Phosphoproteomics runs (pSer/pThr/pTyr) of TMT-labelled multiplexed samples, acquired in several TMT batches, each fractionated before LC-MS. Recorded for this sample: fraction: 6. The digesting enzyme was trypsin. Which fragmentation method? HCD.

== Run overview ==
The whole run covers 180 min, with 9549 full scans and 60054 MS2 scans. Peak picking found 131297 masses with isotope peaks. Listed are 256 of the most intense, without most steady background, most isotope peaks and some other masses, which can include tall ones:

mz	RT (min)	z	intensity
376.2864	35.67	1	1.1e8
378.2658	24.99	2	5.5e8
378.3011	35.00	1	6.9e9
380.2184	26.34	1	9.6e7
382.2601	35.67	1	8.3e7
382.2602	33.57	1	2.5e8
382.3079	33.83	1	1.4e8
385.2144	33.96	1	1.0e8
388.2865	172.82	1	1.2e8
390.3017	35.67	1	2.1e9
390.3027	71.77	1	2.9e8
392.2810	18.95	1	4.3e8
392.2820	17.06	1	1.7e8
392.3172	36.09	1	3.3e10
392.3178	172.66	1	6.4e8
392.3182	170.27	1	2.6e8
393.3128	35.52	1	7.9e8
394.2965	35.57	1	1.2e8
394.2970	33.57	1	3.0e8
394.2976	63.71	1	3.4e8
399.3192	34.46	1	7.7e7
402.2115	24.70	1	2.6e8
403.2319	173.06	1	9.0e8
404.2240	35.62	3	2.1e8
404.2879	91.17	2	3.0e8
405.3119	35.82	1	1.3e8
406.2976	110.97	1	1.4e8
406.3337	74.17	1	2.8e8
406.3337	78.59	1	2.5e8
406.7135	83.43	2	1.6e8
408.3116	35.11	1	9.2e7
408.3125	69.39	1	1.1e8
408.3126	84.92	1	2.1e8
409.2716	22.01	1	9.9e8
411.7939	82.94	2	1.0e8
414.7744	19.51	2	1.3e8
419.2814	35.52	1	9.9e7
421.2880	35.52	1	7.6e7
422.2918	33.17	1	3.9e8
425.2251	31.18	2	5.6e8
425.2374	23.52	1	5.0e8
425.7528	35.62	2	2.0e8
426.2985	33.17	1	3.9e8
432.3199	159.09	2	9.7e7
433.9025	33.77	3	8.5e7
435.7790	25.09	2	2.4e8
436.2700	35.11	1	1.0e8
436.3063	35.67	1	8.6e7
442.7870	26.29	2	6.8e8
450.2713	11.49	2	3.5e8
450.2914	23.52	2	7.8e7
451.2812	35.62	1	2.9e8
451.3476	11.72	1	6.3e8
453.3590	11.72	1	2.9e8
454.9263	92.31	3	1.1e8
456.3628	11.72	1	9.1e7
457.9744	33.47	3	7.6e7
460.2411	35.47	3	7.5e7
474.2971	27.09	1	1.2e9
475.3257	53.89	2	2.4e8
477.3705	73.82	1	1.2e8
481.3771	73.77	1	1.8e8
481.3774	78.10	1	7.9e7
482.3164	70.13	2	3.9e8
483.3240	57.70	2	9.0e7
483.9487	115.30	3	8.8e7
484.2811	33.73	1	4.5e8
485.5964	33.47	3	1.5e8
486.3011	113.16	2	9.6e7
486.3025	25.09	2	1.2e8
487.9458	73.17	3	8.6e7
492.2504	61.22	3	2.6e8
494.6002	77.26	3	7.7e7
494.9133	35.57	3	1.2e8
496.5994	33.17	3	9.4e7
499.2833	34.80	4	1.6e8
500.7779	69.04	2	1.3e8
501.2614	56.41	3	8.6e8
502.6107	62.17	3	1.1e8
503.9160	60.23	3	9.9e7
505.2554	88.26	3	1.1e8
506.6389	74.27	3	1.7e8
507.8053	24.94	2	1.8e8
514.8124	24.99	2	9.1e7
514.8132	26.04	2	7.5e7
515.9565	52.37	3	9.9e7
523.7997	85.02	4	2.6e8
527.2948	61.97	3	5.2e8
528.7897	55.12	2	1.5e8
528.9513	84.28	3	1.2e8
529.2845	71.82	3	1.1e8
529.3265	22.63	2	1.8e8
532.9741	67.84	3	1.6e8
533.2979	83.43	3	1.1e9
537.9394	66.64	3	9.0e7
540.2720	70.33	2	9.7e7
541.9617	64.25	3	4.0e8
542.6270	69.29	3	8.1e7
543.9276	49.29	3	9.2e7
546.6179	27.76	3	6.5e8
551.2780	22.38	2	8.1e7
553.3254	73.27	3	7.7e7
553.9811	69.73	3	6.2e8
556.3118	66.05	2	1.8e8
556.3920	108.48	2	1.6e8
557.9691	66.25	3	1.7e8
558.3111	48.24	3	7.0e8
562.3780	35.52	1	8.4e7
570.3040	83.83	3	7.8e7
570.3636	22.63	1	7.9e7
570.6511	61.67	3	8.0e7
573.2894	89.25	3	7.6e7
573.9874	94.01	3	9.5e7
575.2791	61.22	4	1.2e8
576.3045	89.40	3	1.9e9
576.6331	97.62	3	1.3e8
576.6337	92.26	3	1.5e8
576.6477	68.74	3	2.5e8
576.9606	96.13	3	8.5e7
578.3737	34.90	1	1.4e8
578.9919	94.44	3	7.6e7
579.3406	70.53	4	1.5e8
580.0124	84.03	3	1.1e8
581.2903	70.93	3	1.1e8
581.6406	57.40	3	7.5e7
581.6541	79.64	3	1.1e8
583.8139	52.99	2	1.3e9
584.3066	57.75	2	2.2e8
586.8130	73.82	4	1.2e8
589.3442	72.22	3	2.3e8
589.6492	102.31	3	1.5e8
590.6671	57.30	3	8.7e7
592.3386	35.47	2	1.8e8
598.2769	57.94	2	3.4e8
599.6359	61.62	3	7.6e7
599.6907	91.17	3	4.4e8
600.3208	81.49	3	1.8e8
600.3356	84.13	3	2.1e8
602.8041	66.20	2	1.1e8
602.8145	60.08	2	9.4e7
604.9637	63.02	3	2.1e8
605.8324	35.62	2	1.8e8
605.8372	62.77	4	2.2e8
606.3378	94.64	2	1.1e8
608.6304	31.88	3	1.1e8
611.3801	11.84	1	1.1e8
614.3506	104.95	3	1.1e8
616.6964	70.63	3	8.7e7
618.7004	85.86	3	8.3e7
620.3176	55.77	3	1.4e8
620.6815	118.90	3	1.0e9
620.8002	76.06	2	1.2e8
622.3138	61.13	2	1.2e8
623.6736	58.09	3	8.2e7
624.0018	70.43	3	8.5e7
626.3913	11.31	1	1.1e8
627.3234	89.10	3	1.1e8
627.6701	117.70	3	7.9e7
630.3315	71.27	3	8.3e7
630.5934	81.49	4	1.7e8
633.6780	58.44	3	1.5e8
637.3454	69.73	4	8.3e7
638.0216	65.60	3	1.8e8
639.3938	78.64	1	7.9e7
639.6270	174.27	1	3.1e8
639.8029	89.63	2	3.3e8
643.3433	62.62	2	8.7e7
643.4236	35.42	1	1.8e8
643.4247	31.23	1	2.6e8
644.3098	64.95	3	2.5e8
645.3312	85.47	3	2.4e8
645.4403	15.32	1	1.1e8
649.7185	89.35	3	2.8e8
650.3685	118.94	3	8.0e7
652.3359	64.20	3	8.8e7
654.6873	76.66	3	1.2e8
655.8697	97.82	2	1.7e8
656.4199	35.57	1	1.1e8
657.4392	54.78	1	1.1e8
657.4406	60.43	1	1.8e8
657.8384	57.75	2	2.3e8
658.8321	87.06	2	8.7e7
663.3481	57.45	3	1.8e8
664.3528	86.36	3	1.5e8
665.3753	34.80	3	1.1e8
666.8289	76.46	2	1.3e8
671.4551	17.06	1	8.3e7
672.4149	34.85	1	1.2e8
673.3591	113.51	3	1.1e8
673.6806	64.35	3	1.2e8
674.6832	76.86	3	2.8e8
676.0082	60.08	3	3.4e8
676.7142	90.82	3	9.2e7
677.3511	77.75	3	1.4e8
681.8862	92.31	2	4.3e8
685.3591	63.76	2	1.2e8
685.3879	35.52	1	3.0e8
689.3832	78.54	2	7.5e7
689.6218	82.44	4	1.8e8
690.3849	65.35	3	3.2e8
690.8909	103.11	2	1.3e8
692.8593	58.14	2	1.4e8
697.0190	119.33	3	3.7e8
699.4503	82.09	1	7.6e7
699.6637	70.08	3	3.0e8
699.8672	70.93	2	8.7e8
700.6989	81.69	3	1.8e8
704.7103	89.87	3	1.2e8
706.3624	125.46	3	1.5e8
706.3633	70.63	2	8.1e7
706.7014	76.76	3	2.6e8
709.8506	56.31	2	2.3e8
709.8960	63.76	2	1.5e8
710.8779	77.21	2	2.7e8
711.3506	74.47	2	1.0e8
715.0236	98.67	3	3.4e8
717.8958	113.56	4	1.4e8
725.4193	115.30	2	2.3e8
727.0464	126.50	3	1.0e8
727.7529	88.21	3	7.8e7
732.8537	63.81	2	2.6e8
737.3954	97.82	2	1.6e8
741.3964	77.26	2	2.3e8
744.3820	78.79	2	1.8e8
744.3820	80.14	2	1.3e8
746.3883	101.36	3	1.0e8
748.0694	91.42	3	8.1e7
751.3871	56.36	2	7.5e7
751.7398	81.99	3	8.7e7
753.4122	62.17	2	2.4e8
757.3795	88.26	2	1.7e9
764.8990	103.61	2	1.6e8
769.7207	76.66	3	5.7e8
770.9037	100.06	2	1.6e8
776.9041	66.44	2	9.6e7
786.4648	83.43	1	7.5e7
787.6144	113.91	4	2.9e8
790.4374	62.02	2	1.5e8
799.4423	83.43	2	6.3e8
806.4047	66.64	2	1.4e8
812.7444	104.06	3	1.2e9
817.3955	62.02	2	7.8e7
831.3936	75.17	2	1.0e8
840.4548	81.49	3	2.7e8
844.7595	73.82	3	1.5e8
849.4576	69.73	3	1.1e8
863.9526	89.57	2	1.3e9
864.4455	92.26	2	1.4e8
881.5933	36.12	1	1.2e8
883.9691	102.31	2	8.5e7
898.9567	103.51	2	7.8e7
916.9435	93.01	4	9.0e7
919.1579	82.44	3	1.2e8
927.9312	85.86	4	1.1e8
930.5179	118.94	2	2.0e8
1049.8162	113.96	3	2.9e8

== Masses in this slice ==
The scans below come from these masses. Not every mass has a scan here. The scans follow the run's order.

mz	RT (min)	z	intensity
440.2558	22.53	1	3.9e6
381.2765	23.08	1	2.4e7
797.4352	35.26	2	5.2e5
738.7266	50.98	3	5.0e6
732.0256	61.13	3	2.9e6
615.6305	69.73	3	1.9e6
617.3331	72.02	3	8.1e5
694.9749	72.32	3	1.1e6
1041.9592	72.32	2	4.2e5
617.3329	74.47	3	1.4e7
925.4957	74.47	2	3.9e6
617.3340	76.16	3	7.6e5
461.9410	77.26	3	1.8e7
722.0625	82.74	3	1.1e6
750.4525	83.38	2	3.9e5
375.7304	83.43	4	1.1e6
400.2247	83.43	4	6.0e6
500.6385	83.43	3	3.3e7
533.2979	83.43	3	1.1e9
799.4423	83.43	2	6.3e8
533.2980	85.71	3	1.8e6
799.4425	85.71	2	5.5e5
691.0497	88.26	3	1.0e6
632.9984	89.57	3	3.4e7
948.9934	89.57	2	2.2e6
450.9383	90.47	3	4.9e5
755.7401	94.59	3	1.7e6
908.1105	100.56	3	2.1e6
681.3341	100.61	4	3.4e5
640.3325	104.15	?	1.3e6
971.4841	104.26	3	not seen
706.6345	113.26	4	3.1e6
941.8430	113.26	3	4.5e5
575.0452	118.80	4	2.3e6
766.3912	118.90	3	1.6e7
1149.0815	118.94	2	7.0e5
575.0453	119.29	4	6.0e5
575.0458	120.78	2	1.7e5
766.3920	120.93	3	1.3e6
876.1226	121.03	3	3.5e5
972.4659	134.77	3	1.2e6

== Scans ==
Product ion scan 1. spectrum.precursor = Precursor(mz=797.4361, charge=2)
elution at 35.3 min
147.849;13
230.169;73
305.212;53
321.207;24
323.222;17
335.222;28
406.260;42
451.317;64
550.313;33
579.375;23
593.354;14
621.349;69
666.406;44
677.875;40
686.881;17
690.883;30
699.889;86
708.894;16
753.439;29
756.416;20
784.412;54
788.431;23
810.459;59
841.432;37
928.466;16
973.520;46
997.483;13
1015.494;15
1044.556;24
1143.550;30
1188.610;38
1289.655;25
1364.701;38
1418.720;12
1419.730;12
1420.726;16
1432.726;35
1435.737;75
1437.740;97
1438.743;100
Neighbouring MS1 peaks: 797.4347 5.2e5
Best match: (tmtpro)-TGSAYGSSQK(tmtpro)
Estimated confidence: confident
Other possibilities: none close
Ion assignments: 451.317: y1; 579.375: y2; 666.406: y3; 753.439: y4; 810.459: y5; 973.520: y6; 1044.556: y7; 1188.610: y9; 406.260: b1; 550.313: b3; 621.349: b4; 784.412: b5; 841.432: b6; 928.466: b7; 1015.494: b8; 1143.550: b9; 997.483: b8-H2O; 593.354: a4; 756.416: a5; 788.431: prec-H2O^2; 305.212: intact tag

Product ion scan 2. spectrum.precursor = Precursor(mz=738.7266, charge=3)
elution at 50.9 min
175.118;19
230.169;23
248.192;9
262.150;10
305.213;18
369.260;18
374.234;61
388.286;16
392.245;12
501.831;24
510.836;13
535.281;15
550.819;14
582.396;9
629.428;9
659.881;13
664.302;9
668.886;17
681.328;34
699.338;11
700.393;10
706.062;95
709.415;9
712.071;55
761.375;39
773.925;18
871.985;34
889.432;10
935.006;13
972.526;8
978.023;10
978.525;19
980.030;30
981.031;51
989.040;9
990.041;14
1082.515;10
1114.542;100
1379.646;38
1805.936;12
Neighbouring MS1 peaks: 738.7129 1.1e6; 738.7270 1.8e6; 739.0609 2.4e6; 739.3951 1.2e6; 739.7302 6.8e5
Best match: (tmtpro)-S(ph)PVK(tmtpro)PQQPESTTAR
Estimated confidence: confident
Other possibilities: none close
Ion assignments: 175.118: y1; 535.281: y5; 761.375: y7; 889.432: y8; 1114.542: y10; 773.925: y11^2; 871.985: y13^2; 550.819: b4^2; 501.831: b4-H3PO4^2; 706.062: prec-H3PO4^3; 629.428: PVK(tmtpro) internal; 305.213: intact tag

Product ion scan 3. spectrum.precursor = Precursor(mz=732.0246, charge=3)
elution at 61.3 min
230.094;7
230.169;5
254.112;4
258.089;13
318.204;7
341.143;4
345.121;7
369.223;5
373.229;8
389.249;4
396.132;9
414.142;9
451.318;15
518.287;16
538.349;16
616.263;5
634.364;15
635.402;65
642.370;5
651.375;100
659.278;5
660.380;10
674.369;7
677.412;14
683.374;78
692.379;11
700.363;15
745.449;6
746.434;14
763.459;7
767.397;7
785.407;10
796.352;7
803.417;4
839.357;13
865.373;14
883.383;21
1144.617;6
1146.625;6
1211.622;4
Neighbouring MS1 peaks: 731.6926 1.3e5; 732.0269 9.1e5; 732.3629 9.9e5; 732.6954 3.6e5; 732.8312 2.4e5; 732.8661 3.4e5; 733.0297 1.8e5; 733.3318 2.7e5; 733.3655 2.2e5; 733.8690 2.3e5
Best match: (tmtpro)-GSS(ph)PTSPC(cam)SSVQPSK(tmtpro)
Estimated confidence: likely
Other possibilities: (tmtpro)-GS(ph)SPTSPC(cam)SSVQPSK(tmtpro) (unlikely)
Positional isomers that this scan does not fully resolve.
Ion assignments (first sequence): 451.318: y1; 538.349: y2; 635.402: y3; 318.204: y3^2; 763.459: y4; 616.263: b3; 745.449: y4-H2O; 746.434: y4-NH3; 373.229: y4-H2O^2; 518.287: b3-H3PO4; 796.352: b5-H2O; 803.417: b6-H3PO4; 883.383: b6-H2O; 345.121: SPC(cam) internal; 659.278: PC(cam)SSVQ internal

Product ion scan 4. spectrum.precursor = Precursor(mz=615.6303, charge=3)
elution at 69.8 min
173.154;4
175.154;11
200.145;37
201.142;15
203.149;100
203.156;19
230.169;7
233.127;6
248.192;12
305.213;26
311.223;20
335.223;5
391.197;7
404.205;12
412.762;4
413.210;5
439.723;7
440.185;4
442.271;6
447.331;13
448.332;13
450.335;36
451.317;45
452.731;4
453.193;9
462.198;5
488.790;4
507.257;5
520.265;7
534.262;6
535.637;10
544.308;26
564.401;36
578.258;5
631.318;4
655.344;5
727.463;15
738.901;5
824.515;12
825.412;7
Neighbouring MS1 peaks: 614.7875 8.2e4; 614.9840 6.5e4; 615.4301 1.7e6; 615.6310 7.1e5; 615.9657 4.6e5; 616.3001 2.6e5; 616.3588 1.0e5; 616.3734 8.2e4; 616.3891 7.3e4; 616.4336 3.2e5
Best match: (tmtpro)-HS(ph)GSTS(ph)PYLK(tmtpro)
Estimated confidence: unlikely
Other possibilities: (tmtpro)-HSGS(ph)TS(ph)PYLK(tmtpro) (unlikely); (tmtpro)-HSGST(ph)S(ph)PYLK(tmtpro) (unlikely); (tmtpro)-HS(ph)GST(ph)SPYLK(tmtpro) (unlikely)
Positional isomers that this scan does not fully resolve.
Ion assignments (first sequence): 451.317: y1; 564.401: y2; 727.463: y3; 824.515: y4; 412.762: y4^2; 442.271: b1; 655.344: b4-H3PO4; 462.198: b6-H3PO4^2; 305.213: intact tag

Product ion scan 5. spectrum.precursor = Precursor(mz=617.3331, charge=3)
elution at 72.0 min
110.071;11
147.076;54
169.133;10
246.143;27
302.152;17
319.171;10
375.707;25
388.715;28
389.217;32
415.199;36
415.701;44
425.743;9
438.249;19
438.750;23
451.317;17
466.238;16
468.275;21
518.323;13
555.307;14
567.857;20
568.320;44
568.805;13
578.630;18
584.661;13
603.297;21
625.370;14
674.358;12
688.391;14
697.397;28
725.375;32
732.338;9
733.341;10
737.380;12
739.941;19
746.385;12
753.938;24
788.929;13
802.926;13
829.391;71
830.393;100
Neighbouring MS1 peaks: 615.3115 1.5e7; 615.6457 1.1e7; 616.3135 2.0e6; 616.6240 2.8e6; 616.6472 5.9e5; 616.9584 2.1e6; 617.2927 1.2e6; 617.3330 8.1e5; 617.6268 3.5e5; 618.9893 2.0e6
Best match: (tmtpro)-K(tmtpro)QTS(ph)VDSGIVQ
Estimated confidence: likely
Other possibilities: (tmtpro)-K(tmtpro)QT(ph)SVDSGIVQ (unlikely)
Positional isomers that this scan does not fully resolve.
Ion assignments (first sequence): 147.076: y1; 246.143: y2; 674.358: b6^2; 746.385: b8^2; 802.926: b9^2; 518.323: b4-H3PO4^2; 567.857: b5-H3PO4^2; 625.370: b6-H3PO4^2; 697.397: b8-H3PO4^2; 737.380: b8-H2O^2; 753.938: b9-H3PO4^2

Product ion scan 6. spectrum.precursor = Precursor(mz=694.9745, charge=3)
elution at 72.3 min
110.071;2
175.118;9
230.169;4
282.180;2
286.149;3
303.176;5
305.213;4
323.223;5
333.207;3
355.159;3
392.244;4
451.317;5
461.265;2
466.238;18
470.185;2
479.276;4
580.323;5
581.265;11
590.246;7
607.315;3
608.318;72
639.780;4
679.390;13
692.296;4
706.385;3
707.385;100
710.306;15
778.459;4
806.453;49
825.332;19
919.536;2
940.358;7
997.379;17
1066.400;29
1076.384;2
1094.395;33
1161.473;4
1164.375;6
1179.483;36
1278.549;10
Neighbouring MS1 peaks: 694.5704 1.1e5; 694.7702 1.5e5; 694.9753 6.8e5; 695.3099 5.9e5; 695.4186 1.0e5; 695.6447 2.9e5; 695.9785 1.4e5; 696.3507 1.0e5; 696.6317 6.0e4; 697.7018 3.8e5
Best match: (tmtpro)-SSEVVLS(ph)GDDEDYQR
Estimated confidence: confident
Other possibilities: none close
Ion assignments: 175.118: y1; 303.176: y2; 466.238: y3; 581.265: y4; 710.306: y5; 825.332: y6; 940.358: y7; 997.379: y8; 1164.375: y9; 392.244: b1; 479.276: b2; 608.318: b3; 707.385: b4; 806.453: b5; 919.536: b6; 286.149: y2-NH3; 692.296: y5-H2O; 1066.400: y9-H3PO4; 1179.483: y10-H3PO4; 590.246: y10-H3PO4^2; 1278.549: y11-H3PO4; 639.780: y11-H3PO4^2; 461.265: b2-H2O; 580.323: a3; 679.390: a4; 778.459: a5; 305.213: intact tag

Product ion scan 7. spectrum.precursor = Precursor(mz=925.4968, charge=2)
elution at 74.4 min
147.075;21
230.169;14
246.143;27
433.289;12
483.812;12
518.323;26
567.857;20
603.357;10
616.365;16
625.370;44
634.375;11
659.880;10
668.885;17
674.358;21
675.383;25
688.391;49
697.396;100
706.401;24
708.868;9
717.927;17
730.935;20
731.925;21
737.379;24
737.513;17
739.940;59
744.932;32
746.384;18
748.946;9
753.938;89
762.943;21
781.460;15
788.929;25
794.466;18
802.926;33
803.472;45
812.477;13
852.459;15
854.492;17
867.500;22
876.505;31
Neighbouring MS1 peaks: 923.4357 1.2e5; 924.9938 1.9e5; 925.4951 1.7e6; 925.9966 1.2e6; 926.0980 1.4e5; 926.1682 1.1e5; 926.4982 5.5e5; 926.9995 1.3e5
Best match: (tmtpro)-K(tmtpro)QTS(ph)VDSGIVQ
Estimated confidence: probable
Other possibilities: none close
Ion assignments: 147.075: y1; 246.143: y2; 737.513: b1; 674.358: b6^2; 746.384: b8^2; 802.926: b9^2; 852.459: b10^2; 567.857: b5-H3PO4^2; 625.370: b6-H3PO4^2; 668.885: b7-H3PO4^2; 708.868: b7-H2O^2; 697.396: b8-H3PO4^2; 737.379: b8-H2O^2; 753.938: b9-H3PO4^2; 803.472: b10-H3PO4^2; 876.505: prec-H3PO4^2

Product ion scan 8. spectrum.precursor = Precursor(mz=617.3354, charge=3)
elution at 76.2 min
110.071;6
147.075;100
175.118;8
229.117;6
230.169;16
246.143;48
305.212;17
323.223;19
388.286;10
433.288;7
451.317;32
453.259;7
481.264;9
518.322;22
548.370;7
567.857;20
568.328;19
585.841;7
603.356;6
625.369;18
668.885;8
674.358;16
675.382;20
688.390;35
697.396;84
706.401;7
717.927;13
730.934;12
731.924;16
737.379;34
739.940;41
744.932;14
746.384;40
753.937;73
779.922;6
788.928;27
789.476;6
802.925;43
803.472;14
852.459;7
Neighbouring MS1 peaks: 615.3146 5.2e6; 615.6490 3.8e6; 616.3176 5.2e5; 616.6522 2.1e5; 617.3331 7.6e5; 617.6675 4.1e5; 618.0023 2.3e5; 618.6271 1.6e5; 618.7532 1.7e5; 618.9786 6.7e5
The same neutral mass as scan 7, at another charge, but 2 min later. Shared peaks include that scan's b6^2, b8^2, b9^2, b10^2, y1 and y2.
Best match: (tmtpro)-K(tmtpro)QTS(ph)VDSGIVQ
Estimated confidence: likely
Other possibilities: (tmtpro)-K(tmtpro)QT(ph)SVDSGIVQ (unlikely)
Positional isomers that this scan does not fully resolve.
Ion assignments (first sequence): 147.075: y1; 246.143: y2; 433.288: b2^2; 674.358: b6^2; 746.384: b8^2; 802.925: b9^2; 852.459: b10^2; 229.117: y2-NH3; 518.322: b4-H3PO4^2; 567.857: b5-H3PO4^2; 625.369: b6-H3PO4^2; 668.885: b7-H3PO4^2; 697.396: b8-H3PO4^2; 737.379: b8-H2O^2; 753.937: b9-H3PO4^2; 803.472: b10-H3PO4^2; 305.212: intact tag

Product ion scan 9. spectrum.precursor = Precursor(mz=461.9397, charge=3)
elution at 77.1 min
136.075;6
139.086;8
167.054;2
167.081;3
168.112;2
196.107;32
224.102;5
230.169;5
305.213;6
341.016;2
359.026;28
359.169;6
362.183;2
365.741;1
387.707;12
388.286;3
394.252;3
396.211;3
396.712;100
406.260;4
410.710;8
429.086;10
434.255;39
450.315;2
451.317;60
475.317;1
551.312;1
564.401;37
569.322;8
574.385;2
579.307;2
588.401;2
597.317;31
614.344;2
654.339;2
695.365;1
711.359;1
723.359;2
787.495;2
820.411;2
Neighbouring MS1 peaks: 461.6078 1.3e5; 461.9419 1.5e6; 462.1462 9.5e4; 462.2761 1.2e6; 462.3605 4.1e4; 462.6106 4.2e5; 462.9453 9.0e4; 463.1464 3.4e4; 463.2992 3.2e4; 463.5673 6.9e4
Best match: (tmtpro)-EYGS(-h2o)PLK(tmtpro)
Estimated confidence: probable
Other possibilities: none close
Ion assignments: 451.317: y1; 564.401: y2; 365.741: y4^2; 787.495: y5; 394.252: y5^2; 434.255: b1; 597.317: b2; 654.339: b3; 723.359: b4; 820.411: b5; 579.307: b2-H2O; 406.260: a1; 569.322: a2; 695.365: a4; 139.086: S(-h2o)P-CO internal; 167.081: S(-h2o)P internal; 224.102: GS(-h2o)P internal; 136.075: immonium Y; 305.213: intact tag

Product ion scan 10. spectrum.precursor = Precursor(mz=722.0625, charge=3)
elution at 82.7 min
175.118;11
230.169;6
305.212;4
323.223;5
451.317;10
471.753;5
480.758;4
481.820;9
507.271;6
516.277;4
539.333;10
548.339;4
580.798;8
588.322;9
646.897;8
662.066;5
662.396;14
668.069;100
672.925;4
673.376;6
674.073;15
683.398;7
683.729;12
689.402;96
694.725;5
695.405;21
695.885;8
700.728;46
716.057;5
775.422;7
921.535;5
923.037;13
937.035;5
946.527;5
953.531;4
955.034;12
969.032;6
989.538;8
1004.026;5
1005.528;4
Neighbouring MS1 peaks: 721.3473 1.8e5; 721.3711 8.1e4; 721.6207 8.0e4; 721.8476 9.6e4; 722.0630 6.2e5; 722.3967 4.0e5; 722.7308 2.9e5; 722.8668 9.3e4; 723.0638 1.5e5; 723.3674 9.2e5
Best match: (tmtpro)-RK(tmtpro)S(ph)DSGVM(ox)LPTLR
Estimated confidence: possible
Other possibilities: none close
Ion assignments: 175.118: y1; 989.538: y9; 588.322: b4^2; 481.820: b3-H3PO4^2; 539.333: b4-H3PO4^2; 689.402: prec-H3PO4^3; 700.728: prec-CH4SO^3; 716.057: prec-H2O^3; 305.212: intact tag

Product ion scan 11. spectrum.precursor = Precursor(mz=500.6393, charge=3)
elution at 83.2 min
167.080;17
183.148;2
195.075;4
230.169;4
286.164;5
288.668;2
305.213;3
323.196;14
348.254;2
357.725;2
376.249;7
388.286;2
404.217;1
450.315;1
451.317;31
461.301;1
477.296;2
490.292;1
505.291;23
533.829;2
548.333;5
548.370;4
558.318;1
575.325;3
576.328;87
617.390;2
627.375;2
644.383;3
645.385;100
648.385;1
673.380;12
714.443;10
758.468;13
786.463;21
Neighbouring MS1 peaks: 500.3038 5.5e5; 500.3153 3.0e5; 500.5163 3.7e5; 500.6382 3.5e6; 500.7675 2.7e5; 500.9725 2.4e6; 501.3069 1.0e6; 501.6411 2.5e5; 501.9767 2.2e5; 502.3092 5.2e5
Best match: (tmtpro)-AEAPLPS(-h2o)PK(tmtpro)
Estimated confidence: probable
Other possibilities: none close
Ion assignments: 451.317: y1; 548.370: y2; 617.390: y3; 714.443: y4; 357.725: y4^2; 376.249: b1; 505.291: b2; 576.328: b3; 673.380: b4; 786.463: b5; 558.318: b3-H2O; 348.254: a1; 477.296: a2; 548.333: a3; 645.385: a4; 758.468: a5; 167.080: PS(-h2o) internal; 305.213: intact tag

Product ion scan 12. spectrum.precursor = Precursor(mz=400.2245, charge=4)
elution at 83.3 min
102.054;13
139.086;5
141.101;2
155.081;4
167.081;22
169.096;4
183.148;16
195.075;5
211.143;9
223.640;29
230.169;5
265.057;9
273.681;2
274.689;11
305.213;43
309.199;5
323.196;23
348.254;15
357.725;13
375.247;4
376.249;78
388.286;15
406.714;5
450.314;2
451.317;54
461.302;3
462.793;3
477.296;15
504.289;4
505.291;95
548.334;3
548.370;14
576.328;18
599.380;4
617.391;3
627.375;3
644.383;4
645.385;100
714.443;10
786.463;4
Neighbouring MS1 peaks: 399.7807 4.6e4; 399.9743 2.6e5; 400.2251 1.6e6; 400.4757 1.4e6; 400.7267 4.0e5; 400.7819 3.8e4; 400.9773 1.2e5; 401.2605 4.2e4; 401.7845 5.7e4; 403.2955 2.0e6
Relative to scan 11, this peptide measures about 97.97 Da heavier. Recurring here: scan 11's b1, b2, b3, b5, y1 and y2. Shifted by that mass, divided by the ion's charge: that scan's y4^2 to 406.714.
Best match: (tmtpro)-AEAPLPS(ph)PK(tmtpro)
Estimated confidence: confident
Other possibilities: none close
Ion assignments: 451.317: y1; 548.370: y2; 274.689: y2^2; 406.714: y4^2; 376.249: b1; 505.291: b2; 576.328: b3; 786.463: b5; 617.391: y3-H3PO4; 309.199: y3-H3PO4^2; 714.443: y4-H3PO4; 357.725: y4-H3PO4^2; 462.793: y6-H3PO4^2; 348.254: a1; 477.296: a2; 548.334: a3; 141.101: AP-CO internal; 169.096: AP internal; 183.148: PL-CO internal; 211.143: PL internal; 265.057: PS(ph) internal; 102.054: immonium E; 305.213: intact tag

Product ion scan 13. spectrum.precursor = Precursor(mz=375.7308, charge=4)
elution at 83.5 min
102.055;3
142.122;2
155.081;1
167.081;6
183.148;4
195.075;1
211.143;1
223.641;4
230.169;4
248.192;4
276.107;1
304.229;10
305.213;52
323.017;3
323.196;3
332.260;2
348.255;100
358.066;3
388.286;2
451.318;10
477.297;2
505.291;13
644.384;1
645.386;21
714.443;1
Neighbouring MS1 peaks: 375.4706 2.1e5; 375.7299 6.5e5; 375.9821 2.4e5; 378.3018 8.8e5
Best match: unidentified

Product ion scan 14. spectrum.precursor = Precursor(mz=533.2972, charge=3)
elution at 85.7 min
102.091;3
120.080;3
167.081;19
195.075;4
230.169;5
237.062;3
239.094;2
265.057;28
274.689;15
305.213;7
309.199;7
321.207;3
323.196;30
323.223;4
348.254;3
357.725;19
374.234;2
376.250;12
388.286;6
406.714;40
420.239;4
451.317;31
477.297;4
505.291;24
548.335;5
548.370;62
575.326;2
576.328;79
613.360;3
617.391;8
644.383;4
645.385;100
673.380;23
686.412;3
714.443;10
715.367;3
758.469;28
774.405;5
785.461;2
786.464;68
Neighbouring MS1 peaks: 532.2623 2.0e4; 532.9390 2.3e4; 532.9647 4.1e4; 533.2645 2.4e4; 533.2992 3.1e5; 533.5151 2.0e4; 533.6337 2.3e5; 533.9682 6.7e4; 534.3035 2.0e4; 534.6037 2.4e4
Same neutral mass as scan 12, at another charge, but 2 min later. The peaks in common include that scan's b1, b2, b3, b5, y1, y2, y2^2 and y4^2.
Best match: (tmtpro)-AEAPLPS(ph)PK(tmtpro)
Estimated confidence: confident
Other possibilities: none close
Ion assignments: 451.317: y1; 548.370: y2; 274.689: y2^2; 715.367: y3; 406.714: y4^2; 376.250: b1; 505.291: b2; 576.328: b3; 673.380: b4; 786.464: b5; 617.391: y3-H3PO4; 309.199: y3-H3PO4^2; 714.443: y4-H3PO4; 357.725: y4-H3PO4^2; 348.254: a1; 477.297: a2; 548.335: a3; 645.385: a4; 758.469: a5; 237.062: PS(ph)-CO internal; 265.057: PS(ph) internal; 305.213: intact tag

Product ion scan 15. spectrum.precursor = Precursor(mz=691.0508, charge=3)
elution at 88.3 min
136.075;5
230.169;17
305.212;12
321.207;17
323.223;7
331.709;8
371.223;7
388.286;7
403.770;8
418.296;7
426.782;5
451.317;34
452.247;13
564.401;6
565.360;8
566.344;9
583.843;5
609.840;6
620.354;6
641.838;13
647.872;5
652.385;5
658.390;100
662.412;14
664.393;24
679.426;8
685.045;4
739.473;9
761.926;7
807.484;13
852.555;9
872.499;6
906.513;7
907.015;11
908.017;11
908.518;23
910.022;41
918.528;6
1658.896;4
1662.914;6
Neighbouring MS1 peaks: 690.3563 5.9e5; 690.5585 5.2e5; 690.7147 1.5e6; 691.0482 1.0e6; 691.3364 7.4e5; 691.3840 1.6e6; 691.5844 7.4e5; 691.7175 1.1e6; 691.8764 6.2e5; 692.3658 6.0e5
Best match: (tmtpro)-K(tmtpro)S(ph)C(cam)SLGALDK(tmtpro)
Estimated confidence: probable
Other possibilities: (tmtpro)-K(tmtpro)SC(cam)S(ph)LGALDK(tmtpro) (unlikely)
Positional isomers that this scan does not fully resolve.
Ion assignments (first sequence): 451.317: y1; 566.344: y2; 679.426: y3; 807.484: y5; 662.412: y3-NH3; 331.709: y3-NH3^2; 403.770: b2-H3PO4^2; 583.843: b5-H3PO4^2; 647.872: b7-H3PO4^2; 761.926: b9-H3PO4^2; 658.390: prec-H3PO4^3; 685.045: prec-H2O^3; 305.212: intact tag

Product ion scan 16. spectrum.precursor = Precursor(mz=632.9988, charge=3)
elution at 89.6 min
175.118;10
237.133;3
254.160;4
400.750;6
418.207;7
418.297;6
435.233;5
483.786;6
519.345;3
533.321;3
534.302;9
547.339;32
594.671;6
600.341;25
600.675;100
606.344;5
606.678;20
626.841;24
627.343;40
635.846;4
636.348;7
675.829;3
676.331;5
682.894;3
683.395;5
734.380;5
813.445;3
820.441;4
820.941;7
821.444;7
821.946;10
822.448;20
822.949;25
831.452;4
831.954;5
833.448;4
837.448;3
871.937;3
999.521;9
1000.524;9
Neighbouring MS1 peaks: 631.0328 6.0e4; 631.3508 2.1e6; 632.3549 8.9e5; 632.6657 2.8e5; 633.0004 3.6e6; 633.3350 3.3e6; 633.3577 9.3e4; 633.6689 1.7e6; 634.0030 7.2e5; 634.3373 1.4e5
Best match: (tmtpro)-LEPRPS(ph)VAEVPYR
Estimated confidence: confident
Other possibilities: none close
Ion assignments: 175.118: y1; 435.233: y3; 534.302: y4; 734.380: y6; 833.448: y7; 675.829: y11^2; 418.297: b1; 547.339: b2; 400.750: b4^2; 418.207: y3-NH3; 999.521: y9-H3PO4; 626.841: y11-H3PO4^2; 483.786: b6-H3PO4^2; 533.321: b7-H3PO4^2; 682.894: b10-H3PO4^2; 519.345: a2; 600.341: prec-H3PO4^3; 683.395: b10-H3PO4^2 iso1; 1000.524: y9-H3PO4 iso1

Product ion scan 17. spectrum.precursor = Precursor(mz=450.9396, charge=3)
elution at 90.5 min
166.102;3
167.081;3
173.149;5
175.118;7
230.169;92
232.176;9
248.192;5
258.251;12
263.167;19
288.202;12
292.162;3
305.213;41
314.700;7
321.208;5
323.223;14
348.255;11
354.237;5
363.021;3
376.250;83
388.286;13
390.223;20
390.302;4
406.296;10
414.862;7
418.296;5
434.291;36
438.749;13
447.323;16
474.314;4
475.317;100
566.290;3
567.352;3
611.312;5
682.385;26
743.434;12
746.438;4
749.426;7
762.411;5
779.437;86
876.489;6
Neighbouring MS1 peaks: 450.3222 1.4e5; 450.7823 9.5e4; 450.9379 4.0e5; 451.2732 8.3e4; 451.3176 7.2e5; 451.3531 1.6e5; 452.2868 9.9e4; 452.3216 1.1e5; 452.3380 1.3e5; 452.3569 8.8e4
Best match: (tmtpro)-AVPPVS(-h2o)PELR
Estimated confidence: probable
Other possibilities: none close
Ion assignments: 175.118: y1; 288.202: y2; 292.162: y5^2; 682.385: y6; 779.437: y7; 390.223: y7^2; 876.489: y8; 438.749: y8^2; 376.250: b1; 475.317: b2; 566.290: y5-NH3; 762.411: y7-NH3; 348.255: a1; 447.323: a2; 167.081: S(-h2o)P internal; 305.213: intact tag

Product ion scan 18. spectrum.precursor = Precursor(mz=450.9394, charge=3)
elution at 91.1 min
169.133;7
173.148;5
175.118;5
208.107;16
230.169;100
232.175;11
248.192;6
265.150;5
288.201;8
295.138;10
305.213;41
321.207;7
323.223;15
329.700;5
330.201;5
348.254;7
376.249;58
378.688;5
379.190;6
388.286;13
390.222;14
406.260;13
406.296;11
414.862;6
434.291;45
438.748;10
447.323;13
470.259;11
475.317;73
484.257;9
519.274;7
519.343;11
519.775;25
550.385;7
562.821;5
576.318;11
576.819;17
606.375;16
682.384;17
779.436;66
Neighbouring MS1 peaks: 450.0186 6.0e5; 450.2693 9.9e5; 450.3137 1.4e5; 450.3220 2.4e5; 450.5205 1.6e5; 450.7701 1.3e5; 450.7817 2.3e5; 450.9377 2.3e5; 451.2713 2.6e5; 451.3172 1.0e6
The same precursor as scan 17. Recurring here: that scan's b1, b2, y1, y2, y6, y7, y7^2 and y8^2.
Best match: (tmtpro)-AVPPVS(-h2o)PELR
Estimated confidence: probable
Other possibilities: none close
Ion assignments: 175.118: y1; 288.201: y2; 682.384: y6; 779.436: y7; 390.222: y7^2; 438.748: y8^2; 376.249: b1; 475.317: b2; 348.254: a1; 447.323: a2; 305.213: intact tag

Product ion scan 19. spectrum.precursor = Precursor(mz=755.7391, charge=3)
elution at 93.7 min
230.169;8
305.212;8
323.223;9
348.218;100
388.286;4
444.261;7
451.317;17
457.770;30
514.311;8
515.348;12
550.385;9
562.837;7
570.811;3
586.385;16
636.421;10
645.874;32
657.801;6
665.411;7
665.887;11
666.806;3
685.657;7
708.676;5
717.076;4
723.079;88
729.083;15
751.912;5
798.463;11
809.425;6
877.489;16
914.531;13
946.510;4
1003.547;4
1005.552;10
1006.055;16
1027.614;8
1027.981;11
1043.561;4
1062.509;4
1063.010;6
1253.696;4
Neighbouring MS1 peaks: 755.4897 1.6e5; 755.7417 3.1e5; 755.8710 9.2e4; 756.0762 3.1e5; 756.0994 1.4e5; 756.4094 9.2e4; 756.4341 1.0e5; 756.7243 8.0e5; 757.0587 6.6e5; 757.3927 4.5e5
Best match: (tmtpro)-ALRPGDLPPS(ph)PDDVK(tmtpro)
Estimated confidence: confident
Other possibilities: none close
Ion assignments: 451.317: y1; 550.385: y2; 665.411: y3; 877.489: y5; 323.223: b3^2; 914.531: b6; 457.770: b6^2; 1027.614: b7; 514.311: b7^2; 562.837: b8^2; 946.510: y6-H3PO4; 1043.561: y7-H3PO4; 570.811: y8-H3PO4^2; 1253.696: y9-H3PO4; 645.874: b10-H3PO4^2; 751.912: b12-H3PO4^2; 809.425: b13-H3PO4^2; 723.079: prec-H3PO4^3; 305.212: intact tag

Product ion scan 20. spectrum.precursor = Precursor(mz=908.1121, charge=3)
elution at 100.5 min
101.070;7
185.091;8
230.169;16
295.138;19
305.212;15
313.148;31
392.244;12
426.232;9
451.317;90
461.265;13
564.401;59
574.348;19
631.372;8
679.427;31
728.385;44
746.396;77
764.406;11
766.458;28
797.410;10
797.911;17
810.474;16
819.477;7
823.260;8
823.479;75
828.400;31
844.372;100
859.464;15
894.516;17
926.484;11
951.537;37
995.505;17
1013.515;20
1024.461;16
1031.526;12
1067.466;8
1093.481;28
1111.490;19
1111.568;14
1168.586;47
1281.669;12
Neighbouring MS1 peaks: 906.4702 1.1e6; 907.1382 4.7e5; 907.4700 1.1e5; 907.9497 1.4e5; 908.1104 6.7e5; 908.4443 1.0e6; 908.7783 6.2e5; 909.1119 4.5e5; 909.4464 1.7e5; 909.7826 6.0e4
Best match: (tmtpro)-SS(ph)LGDPTSPSQLGC(cam)GAGSDLK(tmtpro)
Estimated confidence: probable
Other possibilities: none close
Ion assignments: 451.317: y1; 564.401: y2; 679.427: y3; 766.458: y4; 823.479: y5; 894.516: y6; 951.537: y7; 1111.568: y8; 1168.586: y9; 1281.669: y10; 797.410: y13^2; 392.244: b1; 844.372: b5; 461.265: b2-H3PO4; 574.348: b3-H3PO4; 631.372: b4-H3PO4; 746.396: b5-H3PO4; 1024.461: b7-H2O; 1031.526: b8-H3PO4; 1111.490: b8-H2O; 185.091: SP internal; 295.138: PSQ-H2O internal; 313.148: PSQ internal; 426.232: PSQL internal; 101.070: immonium Q; 305.212: intact tag; 797.911: y13^2 iso1

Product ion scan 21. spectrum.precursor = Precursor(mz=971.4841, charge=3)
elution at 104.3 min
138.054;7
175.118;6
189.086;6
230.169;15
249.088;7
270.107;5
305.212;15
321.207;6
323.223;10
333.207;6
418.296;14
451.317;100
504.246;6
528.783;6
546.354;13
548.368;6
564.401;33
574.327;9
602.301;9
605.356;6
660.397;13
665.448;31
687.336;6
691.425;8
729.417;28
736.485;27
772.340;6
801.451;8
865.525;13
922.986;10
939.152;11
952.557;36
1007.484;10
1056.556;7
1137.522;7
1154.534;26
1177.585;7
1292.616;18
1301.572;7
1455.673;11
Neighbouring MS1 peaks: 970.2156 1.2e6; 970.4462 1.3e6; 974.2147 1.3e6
Best match: (tmtpro)-LQNS(ph)PTEM(ox)TSAEGTISEATIK(tmtpro)
Estimated confidence: confident
Other possibilities: none close
Ion assignments: 451.317: y1; 564.401: y2; 665.448: y3; 736.485: y4; 865.525: y5; 952.557: y6; 418.296: b1; 546.354: b2; 660.397: b3; 1154.534: b7; 1301.572: b8; 729.417: b4-H3PO4; 1007.484: b6-H2O; 1056.556: b7-H3PO4; 189.086: TS internal; 249.088: M(ox)T internal; 305.212: intact tag

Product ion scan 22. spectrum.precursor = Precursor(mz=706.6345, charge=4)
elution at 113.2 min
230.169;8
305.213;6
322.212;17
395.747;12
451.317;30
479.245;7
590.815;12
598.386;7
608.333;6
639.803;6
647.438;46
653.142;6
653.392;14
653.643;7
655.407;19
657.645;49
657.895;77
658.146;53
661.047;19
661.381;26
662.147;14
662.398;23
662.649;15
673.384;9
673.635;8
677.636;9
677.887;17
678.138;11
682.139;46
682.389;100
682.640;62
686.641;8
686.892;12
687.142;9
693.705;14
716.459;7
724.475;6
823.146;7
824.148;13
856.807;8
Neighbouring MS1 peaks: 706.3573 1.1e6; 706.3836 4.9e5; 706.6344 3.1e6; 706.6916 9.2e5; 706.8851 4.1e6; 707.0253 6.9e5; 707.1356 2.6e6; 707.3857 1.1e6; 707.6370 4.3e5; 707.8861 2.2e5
Best match: (tmtpro)-RIS(ph)FSTSDVSK(tmtpro)LS(ph)PVK(tmtpro)
Estimated confidence: likely
Other possibilities: none close
Ion assignments: 451.317: y1; 647.438: y3; 639.803: b8^2; 716.459: y4-H3PO4; 724.475: y8-H3PO4^2; 322.212: b3-H3PO4^2; 395.747: b4-H3PO4^2; 479.245: b5-H2O^2; 590.815: b8-H3PO4^2; 682.139: prec-H3PO4^4; 305.213: intact tag; 682.389: prec-H3PO4^4 iso1; 682.640: prec-H3PO4^4 iso2

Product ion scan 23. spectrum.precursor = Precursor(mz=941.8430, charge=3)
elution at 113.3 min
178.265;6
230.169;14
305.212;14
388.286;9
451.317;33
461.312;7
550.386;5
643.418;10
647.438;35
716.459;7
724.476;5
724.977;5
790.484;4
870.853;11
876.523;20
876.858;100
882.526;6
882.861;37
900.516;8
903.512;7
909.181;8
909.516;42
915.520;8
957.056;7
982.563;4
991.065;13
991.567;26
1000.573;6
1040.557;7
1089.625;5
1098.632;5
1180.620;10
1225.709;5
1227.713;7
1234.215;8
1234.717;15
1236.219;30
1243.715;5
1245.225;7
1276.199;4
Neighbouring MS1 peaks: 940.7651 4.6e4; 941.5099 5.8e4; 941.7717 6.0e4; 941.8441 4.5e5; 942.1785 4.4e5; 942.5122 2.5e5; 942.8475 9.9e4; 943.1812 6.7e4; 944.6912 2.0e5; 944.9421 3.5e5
Best match: (tmtpro)-RIS(ph)FSTSDVSK(tmtpro)LS(ph)PVK(tmtpro)
Estimated confidence: possible
Other possibilities: (tmtpro)-RISFSTS(ph)DVSK(tmtpro)LS(ph)PVK(tmtpro) (unlikely); (tmtpro)-RISFS(ph)TSDVSK(tmtpro)LS(ph)PVK(tmtpro) (unlikely); (tmtpro)-RISFST(ph)SDVSK(tmtpro)LS(ph)PVK(tmtpro) (unlikely)
Positional isomers that this scan does not fully resolve.
Ion assignments (first sequence): 451.317: y1; 550.386: y2; 647.438: y3; 461.312: b1; 716.459: y4-H3PO4; 909.516: y5-H2O; 724.476: y8-H3PO4^2; 643.418: b3-H3PO4; 790.484: b4-H3PO4; 1180.620: b8-H3PO4; 909.181: prec-H3PO4^3; 305.212: intact tag; 724.977: y8-H3PO4^2 iso1

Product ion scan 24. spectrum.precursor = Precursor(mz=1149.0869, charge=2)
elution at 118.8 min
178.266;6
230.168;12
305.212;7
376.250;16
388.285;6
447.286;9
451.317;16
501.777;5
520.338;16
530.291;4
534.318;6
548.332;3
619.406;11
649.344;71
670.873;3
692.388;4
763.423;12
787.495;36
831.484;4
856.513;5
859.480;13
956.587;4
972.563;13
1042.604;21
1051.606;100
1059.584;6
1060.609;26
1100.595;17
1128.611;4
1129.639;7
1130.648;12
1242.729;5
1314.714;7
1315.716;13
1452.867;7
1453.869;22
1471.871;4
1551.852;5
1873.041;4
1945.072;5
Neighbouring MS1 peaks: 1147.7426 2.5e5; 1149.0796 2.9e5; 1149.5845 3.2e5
Best match: (tmtpro)-AASDPLLSSVS(ph)PAVS(ph)K(tmtpro)
Estimated confidence: likely
Other possibilities: (tmtpro)-AASDPLLSS(ph)VSPAVS(ph)K(tmtpro) (unlikely)
Positional isomers that this scan does not fully resolve.
Ion assignments (first sequence): 451.317: y1; 376.250: b1; 447.286: b2; 534.318: b3; 649.344: b4; 859.480: b6; 972.563: b7; 520.338: y2-H3PO4; 619.406: y3-H3PO4; 787.495: y5-H3PO4; 1128.611: b9-H2O; 1314.714: b11-H3PO4; 831.484: a6; 305.212: intact tag

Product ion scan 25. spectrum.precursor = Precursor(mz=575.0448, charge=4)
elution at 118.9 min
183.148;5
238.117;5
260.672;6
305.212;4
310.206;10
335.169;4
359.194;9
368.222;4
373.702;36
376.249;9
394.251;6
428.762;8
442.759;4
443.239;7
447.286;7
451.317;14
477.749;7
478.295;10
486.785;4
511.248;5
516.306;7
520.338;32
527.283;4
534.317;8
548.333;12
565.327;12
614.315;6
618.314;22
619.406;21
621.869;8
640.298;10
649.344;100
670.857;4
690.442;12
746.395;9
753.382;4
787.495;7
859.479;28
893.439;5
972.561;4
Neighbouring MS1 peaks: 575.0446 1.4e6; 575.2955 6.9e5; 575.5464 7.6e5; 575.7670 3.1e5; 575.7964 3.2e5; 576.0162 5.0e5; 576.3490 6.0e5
Best match: (tmtpro)-AASDPLLSSVS(ph)PAVS(ph)K(tmtpro)
Estimated confidence: confident
Other possibilities: none close
Ion assignments: 451.317: y1; 618.314: y2; 359.194: y3^2; 443.239: y5^2; 376.249: b1; 447.286: b2; 534.317: b3; 649.344: b4; 746.395: b5; 859.479: b6; 972.561: b7; 520.338: y2-H3PO4; 260.672: y2-H3PO4^2; 619.406: y3-H3PO4; 310.206: y3-H3PO4^2; 690.442: y4-H3PO4; 787.495: y5-H3PO4; 394.251: y5-H3PO4^2; 477.749: y6-H3PO4^2; 527.283: y7-H3PO4^2; 614.315: y9-H3PO4^2; 670.857: y10-H3PO4^2; 516.306: b3-H2O; 305.212: intact tag

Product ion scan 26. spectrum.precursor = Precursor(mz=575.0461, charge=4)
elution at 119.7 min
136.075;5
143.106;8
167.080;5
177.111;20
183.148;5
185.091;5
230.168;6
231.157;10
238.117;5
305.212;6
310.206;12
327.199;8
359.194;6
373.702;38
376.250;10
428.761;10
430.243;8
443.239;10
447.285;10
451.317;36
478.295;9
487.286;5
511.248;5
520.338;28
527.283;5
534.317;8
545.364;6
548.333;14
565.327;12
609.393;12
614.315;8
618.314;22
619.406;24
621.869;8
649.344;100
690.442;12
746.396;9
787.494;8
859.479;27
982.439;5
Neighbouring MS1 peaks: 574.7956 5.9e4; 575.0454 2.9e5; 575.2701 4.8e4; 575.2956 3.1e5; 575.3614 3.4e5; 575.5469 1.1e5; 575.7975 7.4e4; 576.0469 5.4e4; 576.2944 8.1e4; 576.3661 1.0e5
Same precursor as scan 25. The peaks in common include scan 25's b3, b4, b5, b6, y1, y2, y3^2 and y5^2.
Best match: (tmtpro)-AASDPLLSSVS(ph)PAVS(ph)K(tmtpro)
Estimated confidence: probable
Other possibilities: (tmtpro)-AASDPLLSS(ph)VSPAVS(ph)K(tmtpro) (unlikely)
Positional isomers that this scan does not fully resolve.
Ion assignments (first sequence): 451.317: y1; 618.314: y2; 359.194: y3^2; 443.239: y5^2; 376.250: b1; 447.285: b2; 534.317: b3; 649.344: b4; 746.396: b5; 859.479: b6; 520.338: y2-H3PO4; 619.406: y3-H3PO4; 310.206: y3-H3PO4^2; 690.442: y4-H3PO4; 787.494: y5-H3PO4; 527.283: y7-H3PO4^2; 614.315: y9-H3PO4^2; 305.212: intact tag

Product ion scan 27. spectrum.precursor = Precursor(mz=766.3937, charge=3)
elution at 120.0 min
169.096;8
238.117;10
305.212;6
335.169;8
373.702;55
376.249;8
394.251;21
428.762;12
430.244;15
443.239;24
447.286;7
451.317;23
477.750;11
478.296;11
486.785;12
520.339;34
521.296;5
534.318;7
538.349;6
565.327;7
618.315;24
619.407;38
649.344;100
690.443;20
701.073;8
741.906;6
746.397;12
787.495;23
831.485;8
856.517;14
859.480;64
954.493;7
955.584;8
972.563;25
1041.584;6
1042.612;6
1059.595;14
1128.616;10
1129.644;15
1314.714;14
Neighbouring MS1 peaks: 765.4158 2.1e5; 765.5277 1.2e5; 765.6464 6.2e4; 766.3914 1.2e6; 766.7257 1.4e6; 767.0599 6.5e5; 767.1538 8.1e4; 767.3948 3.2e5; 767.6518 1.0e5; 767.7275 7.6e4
Same neutral mass as scan 26, in a different charge state and at about the same time. Shared peaks include scan 26's b2, b3, b4, b5, b6, y1, y2 and y5^2.
Best match: (tmtpro)-AASDPLLSSVS(ph)PAVS(ph)K(tmtpro)
Estimated confidence: confident
Other possibilities: none close
Ion assignments: 451.317: y1; 618.315: y2; 443.239: y5^2; 376.249: b1; 447.286: b2; 534.318: b3; 649.344: b4; 746.397: b5; 859.480: b6; 972.563: b7; 1059.595: b8; 520.339: y2-H3PO4; 619.407: y3-H3PO4; 690.443: y4-H3PO4; 787.495: y5-H3PO4; 394.251: y5-H3PO4^2; 954.493: y6-H3PO4; 477.750: y6-H3PO4^2; 1041.584: b8-H2O; 1128.616: b9-H2O; 1314.714: b11-H3PO4; 831.485: a6; 169.096: PA internal; 305.212: intact tag

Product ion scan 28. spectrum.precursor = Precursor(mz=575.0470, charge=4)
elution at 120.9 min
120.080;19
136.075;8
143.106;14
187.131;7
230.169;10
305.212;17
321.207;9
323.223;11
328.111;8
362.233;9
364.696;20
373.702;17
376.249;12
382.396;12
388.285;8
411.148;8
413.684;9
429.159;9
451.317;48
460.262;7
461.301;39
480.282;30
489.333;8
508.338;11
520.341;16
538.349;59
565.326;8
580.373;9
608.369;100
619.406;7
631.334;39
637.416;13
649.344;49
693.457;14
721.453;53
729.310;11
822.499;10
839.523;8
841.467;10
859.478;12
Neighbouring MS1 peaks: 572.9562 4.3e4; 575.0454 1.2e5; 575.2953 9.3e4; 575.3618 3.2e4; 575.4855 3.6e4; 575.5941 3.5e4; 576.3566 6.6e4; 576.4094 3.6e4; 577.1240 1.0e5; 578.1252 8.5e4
Best match: (tmtpro)-AASDPLLS(ph)SVS(ph)PAVSK(tmtpro)
Estimated confidence: possible
Other possibilities: (tmtpro)-AASDPLLSS(ph)VS(ph)PAVSK(tmtpro) (unlikely); (tmtpro)-AASDPLLS(ph)S(ph)VSPAVSK(tmtpro) (unlikely)
Positional isomers that this scan does not fully resolve.
Ion assignments (first sequence): 451.317: y1; 538.349: y2; 637.416: y3; 376.249: b1; 649.344: b4; 859.478: b6; 520.341: y2-H2O; 619.406: y3-H2O; 631.334: b4-H2O; 841.467: b6-H2O; 305.212: intact tag

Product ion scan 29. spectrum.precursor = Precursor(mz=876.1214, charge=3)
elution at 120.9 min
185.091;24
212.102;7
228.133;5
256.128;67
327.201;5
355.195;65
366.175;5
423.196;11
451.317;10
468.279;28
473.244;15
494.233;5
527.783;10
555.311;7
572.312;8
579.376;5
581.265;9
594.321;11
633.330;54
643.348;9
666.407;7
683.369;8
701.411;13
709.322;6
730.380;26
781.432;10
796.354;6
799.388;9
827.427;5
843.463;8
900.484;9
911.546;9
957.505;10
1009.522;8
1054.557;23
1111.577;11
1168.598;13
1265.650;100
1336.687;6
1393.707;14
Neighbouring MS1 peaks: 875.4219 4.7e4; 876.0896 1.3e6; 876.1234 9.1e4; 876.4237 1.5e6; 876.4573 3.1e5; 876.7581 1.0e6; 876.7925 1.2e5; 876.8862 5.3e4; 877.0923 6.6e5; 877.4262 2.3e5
Best match: (tmtpro)-S(ph)VIDPIPAPVGDSNVDSGAK(tmtpro)
Estimated confidence: possible
Other possibilities: none close
Ion assignments: 451.317: y1; 579.376: y3; 666.407: y4; 781.432: y5; 799.388: b4; 1009.522: b6; 701.411: b4-H3PO4; 911.546: b6-H3PO4; 843.463: prec-H3PO4^3

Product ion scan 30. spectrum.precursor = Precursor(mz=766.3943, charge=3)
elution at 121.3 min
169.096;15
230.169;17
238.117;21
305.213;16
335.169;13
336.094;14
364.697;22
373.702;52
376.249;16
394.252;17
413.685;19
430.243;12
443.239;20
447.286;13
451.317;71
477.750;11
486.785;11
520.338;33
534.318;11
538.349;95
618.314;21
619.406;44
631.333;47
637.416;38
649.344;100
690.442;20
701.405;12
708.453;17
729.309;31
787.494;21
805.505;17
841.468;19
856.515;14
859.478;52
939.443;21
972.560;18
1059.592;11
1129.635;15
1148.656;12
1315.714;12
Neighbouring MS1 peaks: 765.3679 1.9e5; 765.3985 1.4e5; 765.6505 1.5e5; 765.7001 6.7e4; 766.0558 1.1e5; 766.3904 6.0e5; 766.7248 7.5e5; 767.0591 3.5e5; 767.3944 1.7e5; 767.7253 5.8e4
The same precursor as scan 27. Recurring here: that scan's b3, b4, b6, b7, b8, y1, y2 and y5^2.
Best match: (tmtpro)-AASDPLLSSVS(ph)PAVS(ph)K(tmtpro)
Estimated confidence: likely
Other possibilities: (tmtpro)-AASDPLLSS(ph)VS(ph)PAVSK(tmtpro) (unlikely)
Positional isomers that this scan does not fully resolve.
Ion assignments (first sequence): 451.317: y1; 618.314: y2; 443.239: y5^2; 376.249: b1; 447.286: b2; 534.318: b3; 649.344: b4; 859.478: b6; 972.560: b7; 1059.592: b8; 520.338: y2-H3PO4; 619.406: y3-H3PO4; 690.442: y4-H3PO4; 787.494: y5-H3PO4; 394.252: y5-H3PO4^2; 477.750: y6-H3PO4^2; 631.333: b4-H2O; 841.468: b6-H2O; 169.096: PA internal; 336.094: S(ph)PA internal; 305.213: intact tag

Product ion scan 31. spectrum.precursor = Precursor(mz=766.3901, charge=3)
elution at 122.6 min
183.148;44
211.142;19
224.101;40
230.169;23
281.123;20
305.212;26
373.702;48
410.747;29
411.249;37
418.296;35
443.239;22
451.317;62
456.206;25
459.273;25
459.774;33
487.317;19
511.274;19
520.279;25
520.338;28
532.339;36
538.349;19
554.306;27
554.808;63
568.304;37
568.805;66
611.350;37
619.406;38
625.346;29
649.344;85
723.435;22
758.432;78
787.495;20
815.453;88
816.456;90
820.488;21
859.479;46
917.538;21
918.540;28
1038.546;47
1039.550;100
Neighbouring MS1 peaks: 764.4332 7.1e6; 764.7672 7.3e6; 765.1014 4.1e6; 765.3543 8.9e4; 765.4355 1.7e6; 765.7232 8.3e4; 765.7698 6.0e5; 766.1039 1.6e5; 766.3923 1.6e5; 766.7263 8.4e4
Best match: (tmtpro)-AASDPLLSSVS(ph)PAVS(ph)K(tmtpro)
Estimated confidence: unlikely
Other possibilities: (tmtpro)-AASDPLLS(ph)SVSPAVS(ph)K(tmtpro) (unlikely); (tmtpro)-AASDPLLSS(ph)VSPAVS(ph)K(tmtpro) (unlikely)
Positional isomers that this scan does not fully resolve.
Ion assignments (first sequence): 451.317: y1; 443.239: y5^2; 649.344: b4; 859.479: b6; 520.338: y2-H3PO4; 619.406: y3-H3PO4; 787.495: y5-H3PO4; 305.212: intact tag

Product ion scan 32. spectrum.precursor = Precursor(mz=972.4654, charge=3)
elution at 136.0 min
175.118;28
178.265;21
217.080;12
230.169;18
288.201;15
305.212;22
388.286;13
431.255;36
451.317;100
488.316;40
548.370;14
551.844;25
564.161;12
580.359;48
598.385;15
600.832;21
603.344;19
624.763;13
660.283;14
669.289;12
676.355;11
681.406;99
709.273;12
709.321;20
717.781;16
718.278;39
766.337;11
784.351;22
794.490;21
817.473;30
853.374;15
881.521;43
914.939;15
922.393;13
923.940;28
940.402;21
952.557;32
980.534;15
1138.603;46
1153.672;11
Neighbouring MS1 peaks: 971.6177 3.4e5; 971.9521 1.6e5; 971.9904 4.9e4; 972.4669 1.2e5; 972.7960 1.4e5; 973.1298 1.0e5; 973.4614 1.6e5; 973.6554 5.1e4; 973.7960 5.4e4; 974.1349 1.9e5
Best match: (tmtpro)-GS(ph)PTGSS(ph)PNNASELSLASLTEK(tmtpro)
Estimated confidence: possible
Other possibilities: (tmtpro)-GS(ph)PTGS(ph)SPNNASELSLASLTEK(tmtpro) (unlikely)
Positional isomers that this scan does not fully resolve.
Ion assignments (first sequence): 451.317: y1; 580.359: y2; 681.406: y3; 794.490: y4; 881.521: y5; 952.557: y6; 784.351: b5; 431.255: b2-H3PO4; 709.321: b4-H2O; 766.337: b5-H2O; 853.374: b6-H2O; 940.402: b7-H3PO4; 217.080: SE internal; 305.212: intact tag

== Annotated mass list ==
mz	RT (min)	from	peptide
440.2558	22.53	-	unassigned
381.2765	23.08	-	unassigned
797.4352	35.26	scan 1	(tmtpro)-TGSAYGSSQK(tmtpro)
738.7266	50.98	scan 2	(tmtpro)-S(ph)PVK(tmtpro)PQQPESTTAR
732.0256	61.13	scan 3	(tmtpro)-GSS(ph)PTSPC(cam)SSVQPSK(tmtpro) (site uncertain)
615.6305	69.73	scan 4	(tmtpro)-HS(ph)GSTS(ph)PYLK(tmtpro) (site uncertain)
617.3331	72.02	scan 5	(tmtpro)-K(tmtpro)QTS(ph)VDSGIVQ (site uncertain)
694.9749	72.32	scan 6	(tmtpro)-SSEVVLS(ph)GDDEDYQR
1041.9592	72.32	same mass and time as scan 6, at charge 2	(tmtpro)-SSEVVLS(ph)GDDEDYQR
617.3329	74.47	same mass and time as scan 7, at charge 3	(tmtpro)-K(tmtpro)QTS(ph)VDSGIVQ
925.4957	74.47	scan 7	(tmtpro)-K(tmtpro)QTS(ph)VDSGIVQ
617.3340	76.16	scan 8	(tmtpro)-K(tmtpro)QTS(ph)VDSGIVQ (site uncertain)
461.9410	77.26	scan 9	(tmtpro)-EYGS(-h2o)PLK(tmtpro)
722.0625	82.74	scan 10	(tmtpro)-RK(tmtpro)S(ph)DSGVM(ox)LPTLR (only a guess)
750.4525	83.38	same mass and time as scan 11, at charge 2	(tmtpro)-AEAPLPS(-h2o)PK(tmtpro)
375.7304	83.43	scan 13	unassigned
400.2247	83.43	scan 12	(tmtpro)-AEAPLPS(ph)PK(tmtpro)
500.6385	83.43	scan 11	(tmtpro)-AEAPLPS(-h2o)PK(tmtpro)
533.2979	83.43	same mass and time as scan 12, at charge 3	(tmtpro)-AEAPLPS(ph)PK(tmtpro)
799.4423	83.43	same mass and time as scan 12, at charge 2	(tmtpro)-AEAPLPS(ph)PK(tmtpro)
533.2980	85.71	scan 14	(tmtpro)-AEAPLPS(ph)PK(tmtpro)
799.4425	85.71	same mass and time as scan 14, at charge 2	(tmtpro)-AEAPLPS(ph)PK(tmtpro)
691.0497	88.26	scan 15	(tmtpro)-K(tmtpro)S(ph)C(cam)SLGALDK(tmtpro) (site uncertain)
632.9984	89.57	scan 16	(tmtpro)-LEPRPS(ph)VAEVPYR
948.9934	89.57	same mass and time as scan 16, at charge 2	(tmtpro)-LEPRPS(ph)VAEVPYR
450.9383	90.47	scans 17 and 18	(tmtpro)-AVPPVS(-h2o)PELR
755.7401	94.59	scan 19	(tmtpro)-ALRPGDLPPS(ph)PDDVK(tmtpro)
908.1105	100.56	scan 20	(tmtpro)-SS(ph)LGDPTSPSQLGC(cam)GAGSDLK(tmtpro)
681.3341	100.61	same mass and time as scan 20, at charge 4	(tmtpro)-SS(ph)LGDPTSPSQLGC(cam)GAGSDLK(tmtpro)
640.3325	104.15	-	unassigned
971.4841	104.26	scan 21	(tmtpro)-LQNS(ph)PTEM(ox)TSAEGTISEATIK(tmtpro)
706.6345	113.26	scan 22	(tmtpro)-RIS(ph)FSTSDVSK(tmtpro)LS(ph)PVK(tmtpro) (uncertain)
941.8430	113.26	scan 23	(tmtpro)-RIS(ph)FSTSDVSK(tmtpro)LS(ph)PVK(tmtpro) (only a guess)
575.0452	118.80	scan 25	(tmtpro)-AASDPLLSSVS(ph)PAVS(ph)K(tmtpro)
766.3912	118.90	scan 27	(tmtpro)-AASDPLLSSVS(ph)PAVS(ph)K(tmtpro)
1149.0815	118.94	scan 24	(tmtpro)-AASDPLLSSVS(ph)PAVS(ph)K(tmtpro) (site uncertain)
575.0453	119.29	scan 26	(tmtpro)-AASDPLLSSVS(ph)PAVS(ph)K(tmtpro) (site uncertain)
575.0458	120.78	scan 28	(tmtpro)-AASDPLLS(ph)SVS(ph)PAVSK(tmtpro) (site uncertain)
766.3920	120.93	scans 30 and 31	(tmtpro)-AASDPLLSSVS(ph)PAVS(ph)K(tmtpro) (site uncertain)
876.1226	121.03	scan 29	(tmtpro)-S(ph)VIDPIPAPVGDSNVDSGAK(tmtpro) (uncertain)
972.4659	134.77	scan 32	(tmtpro)-GS(ph)PTGSS(ph)PNNASELSLASLTEK(tmtpro) (site uncertain)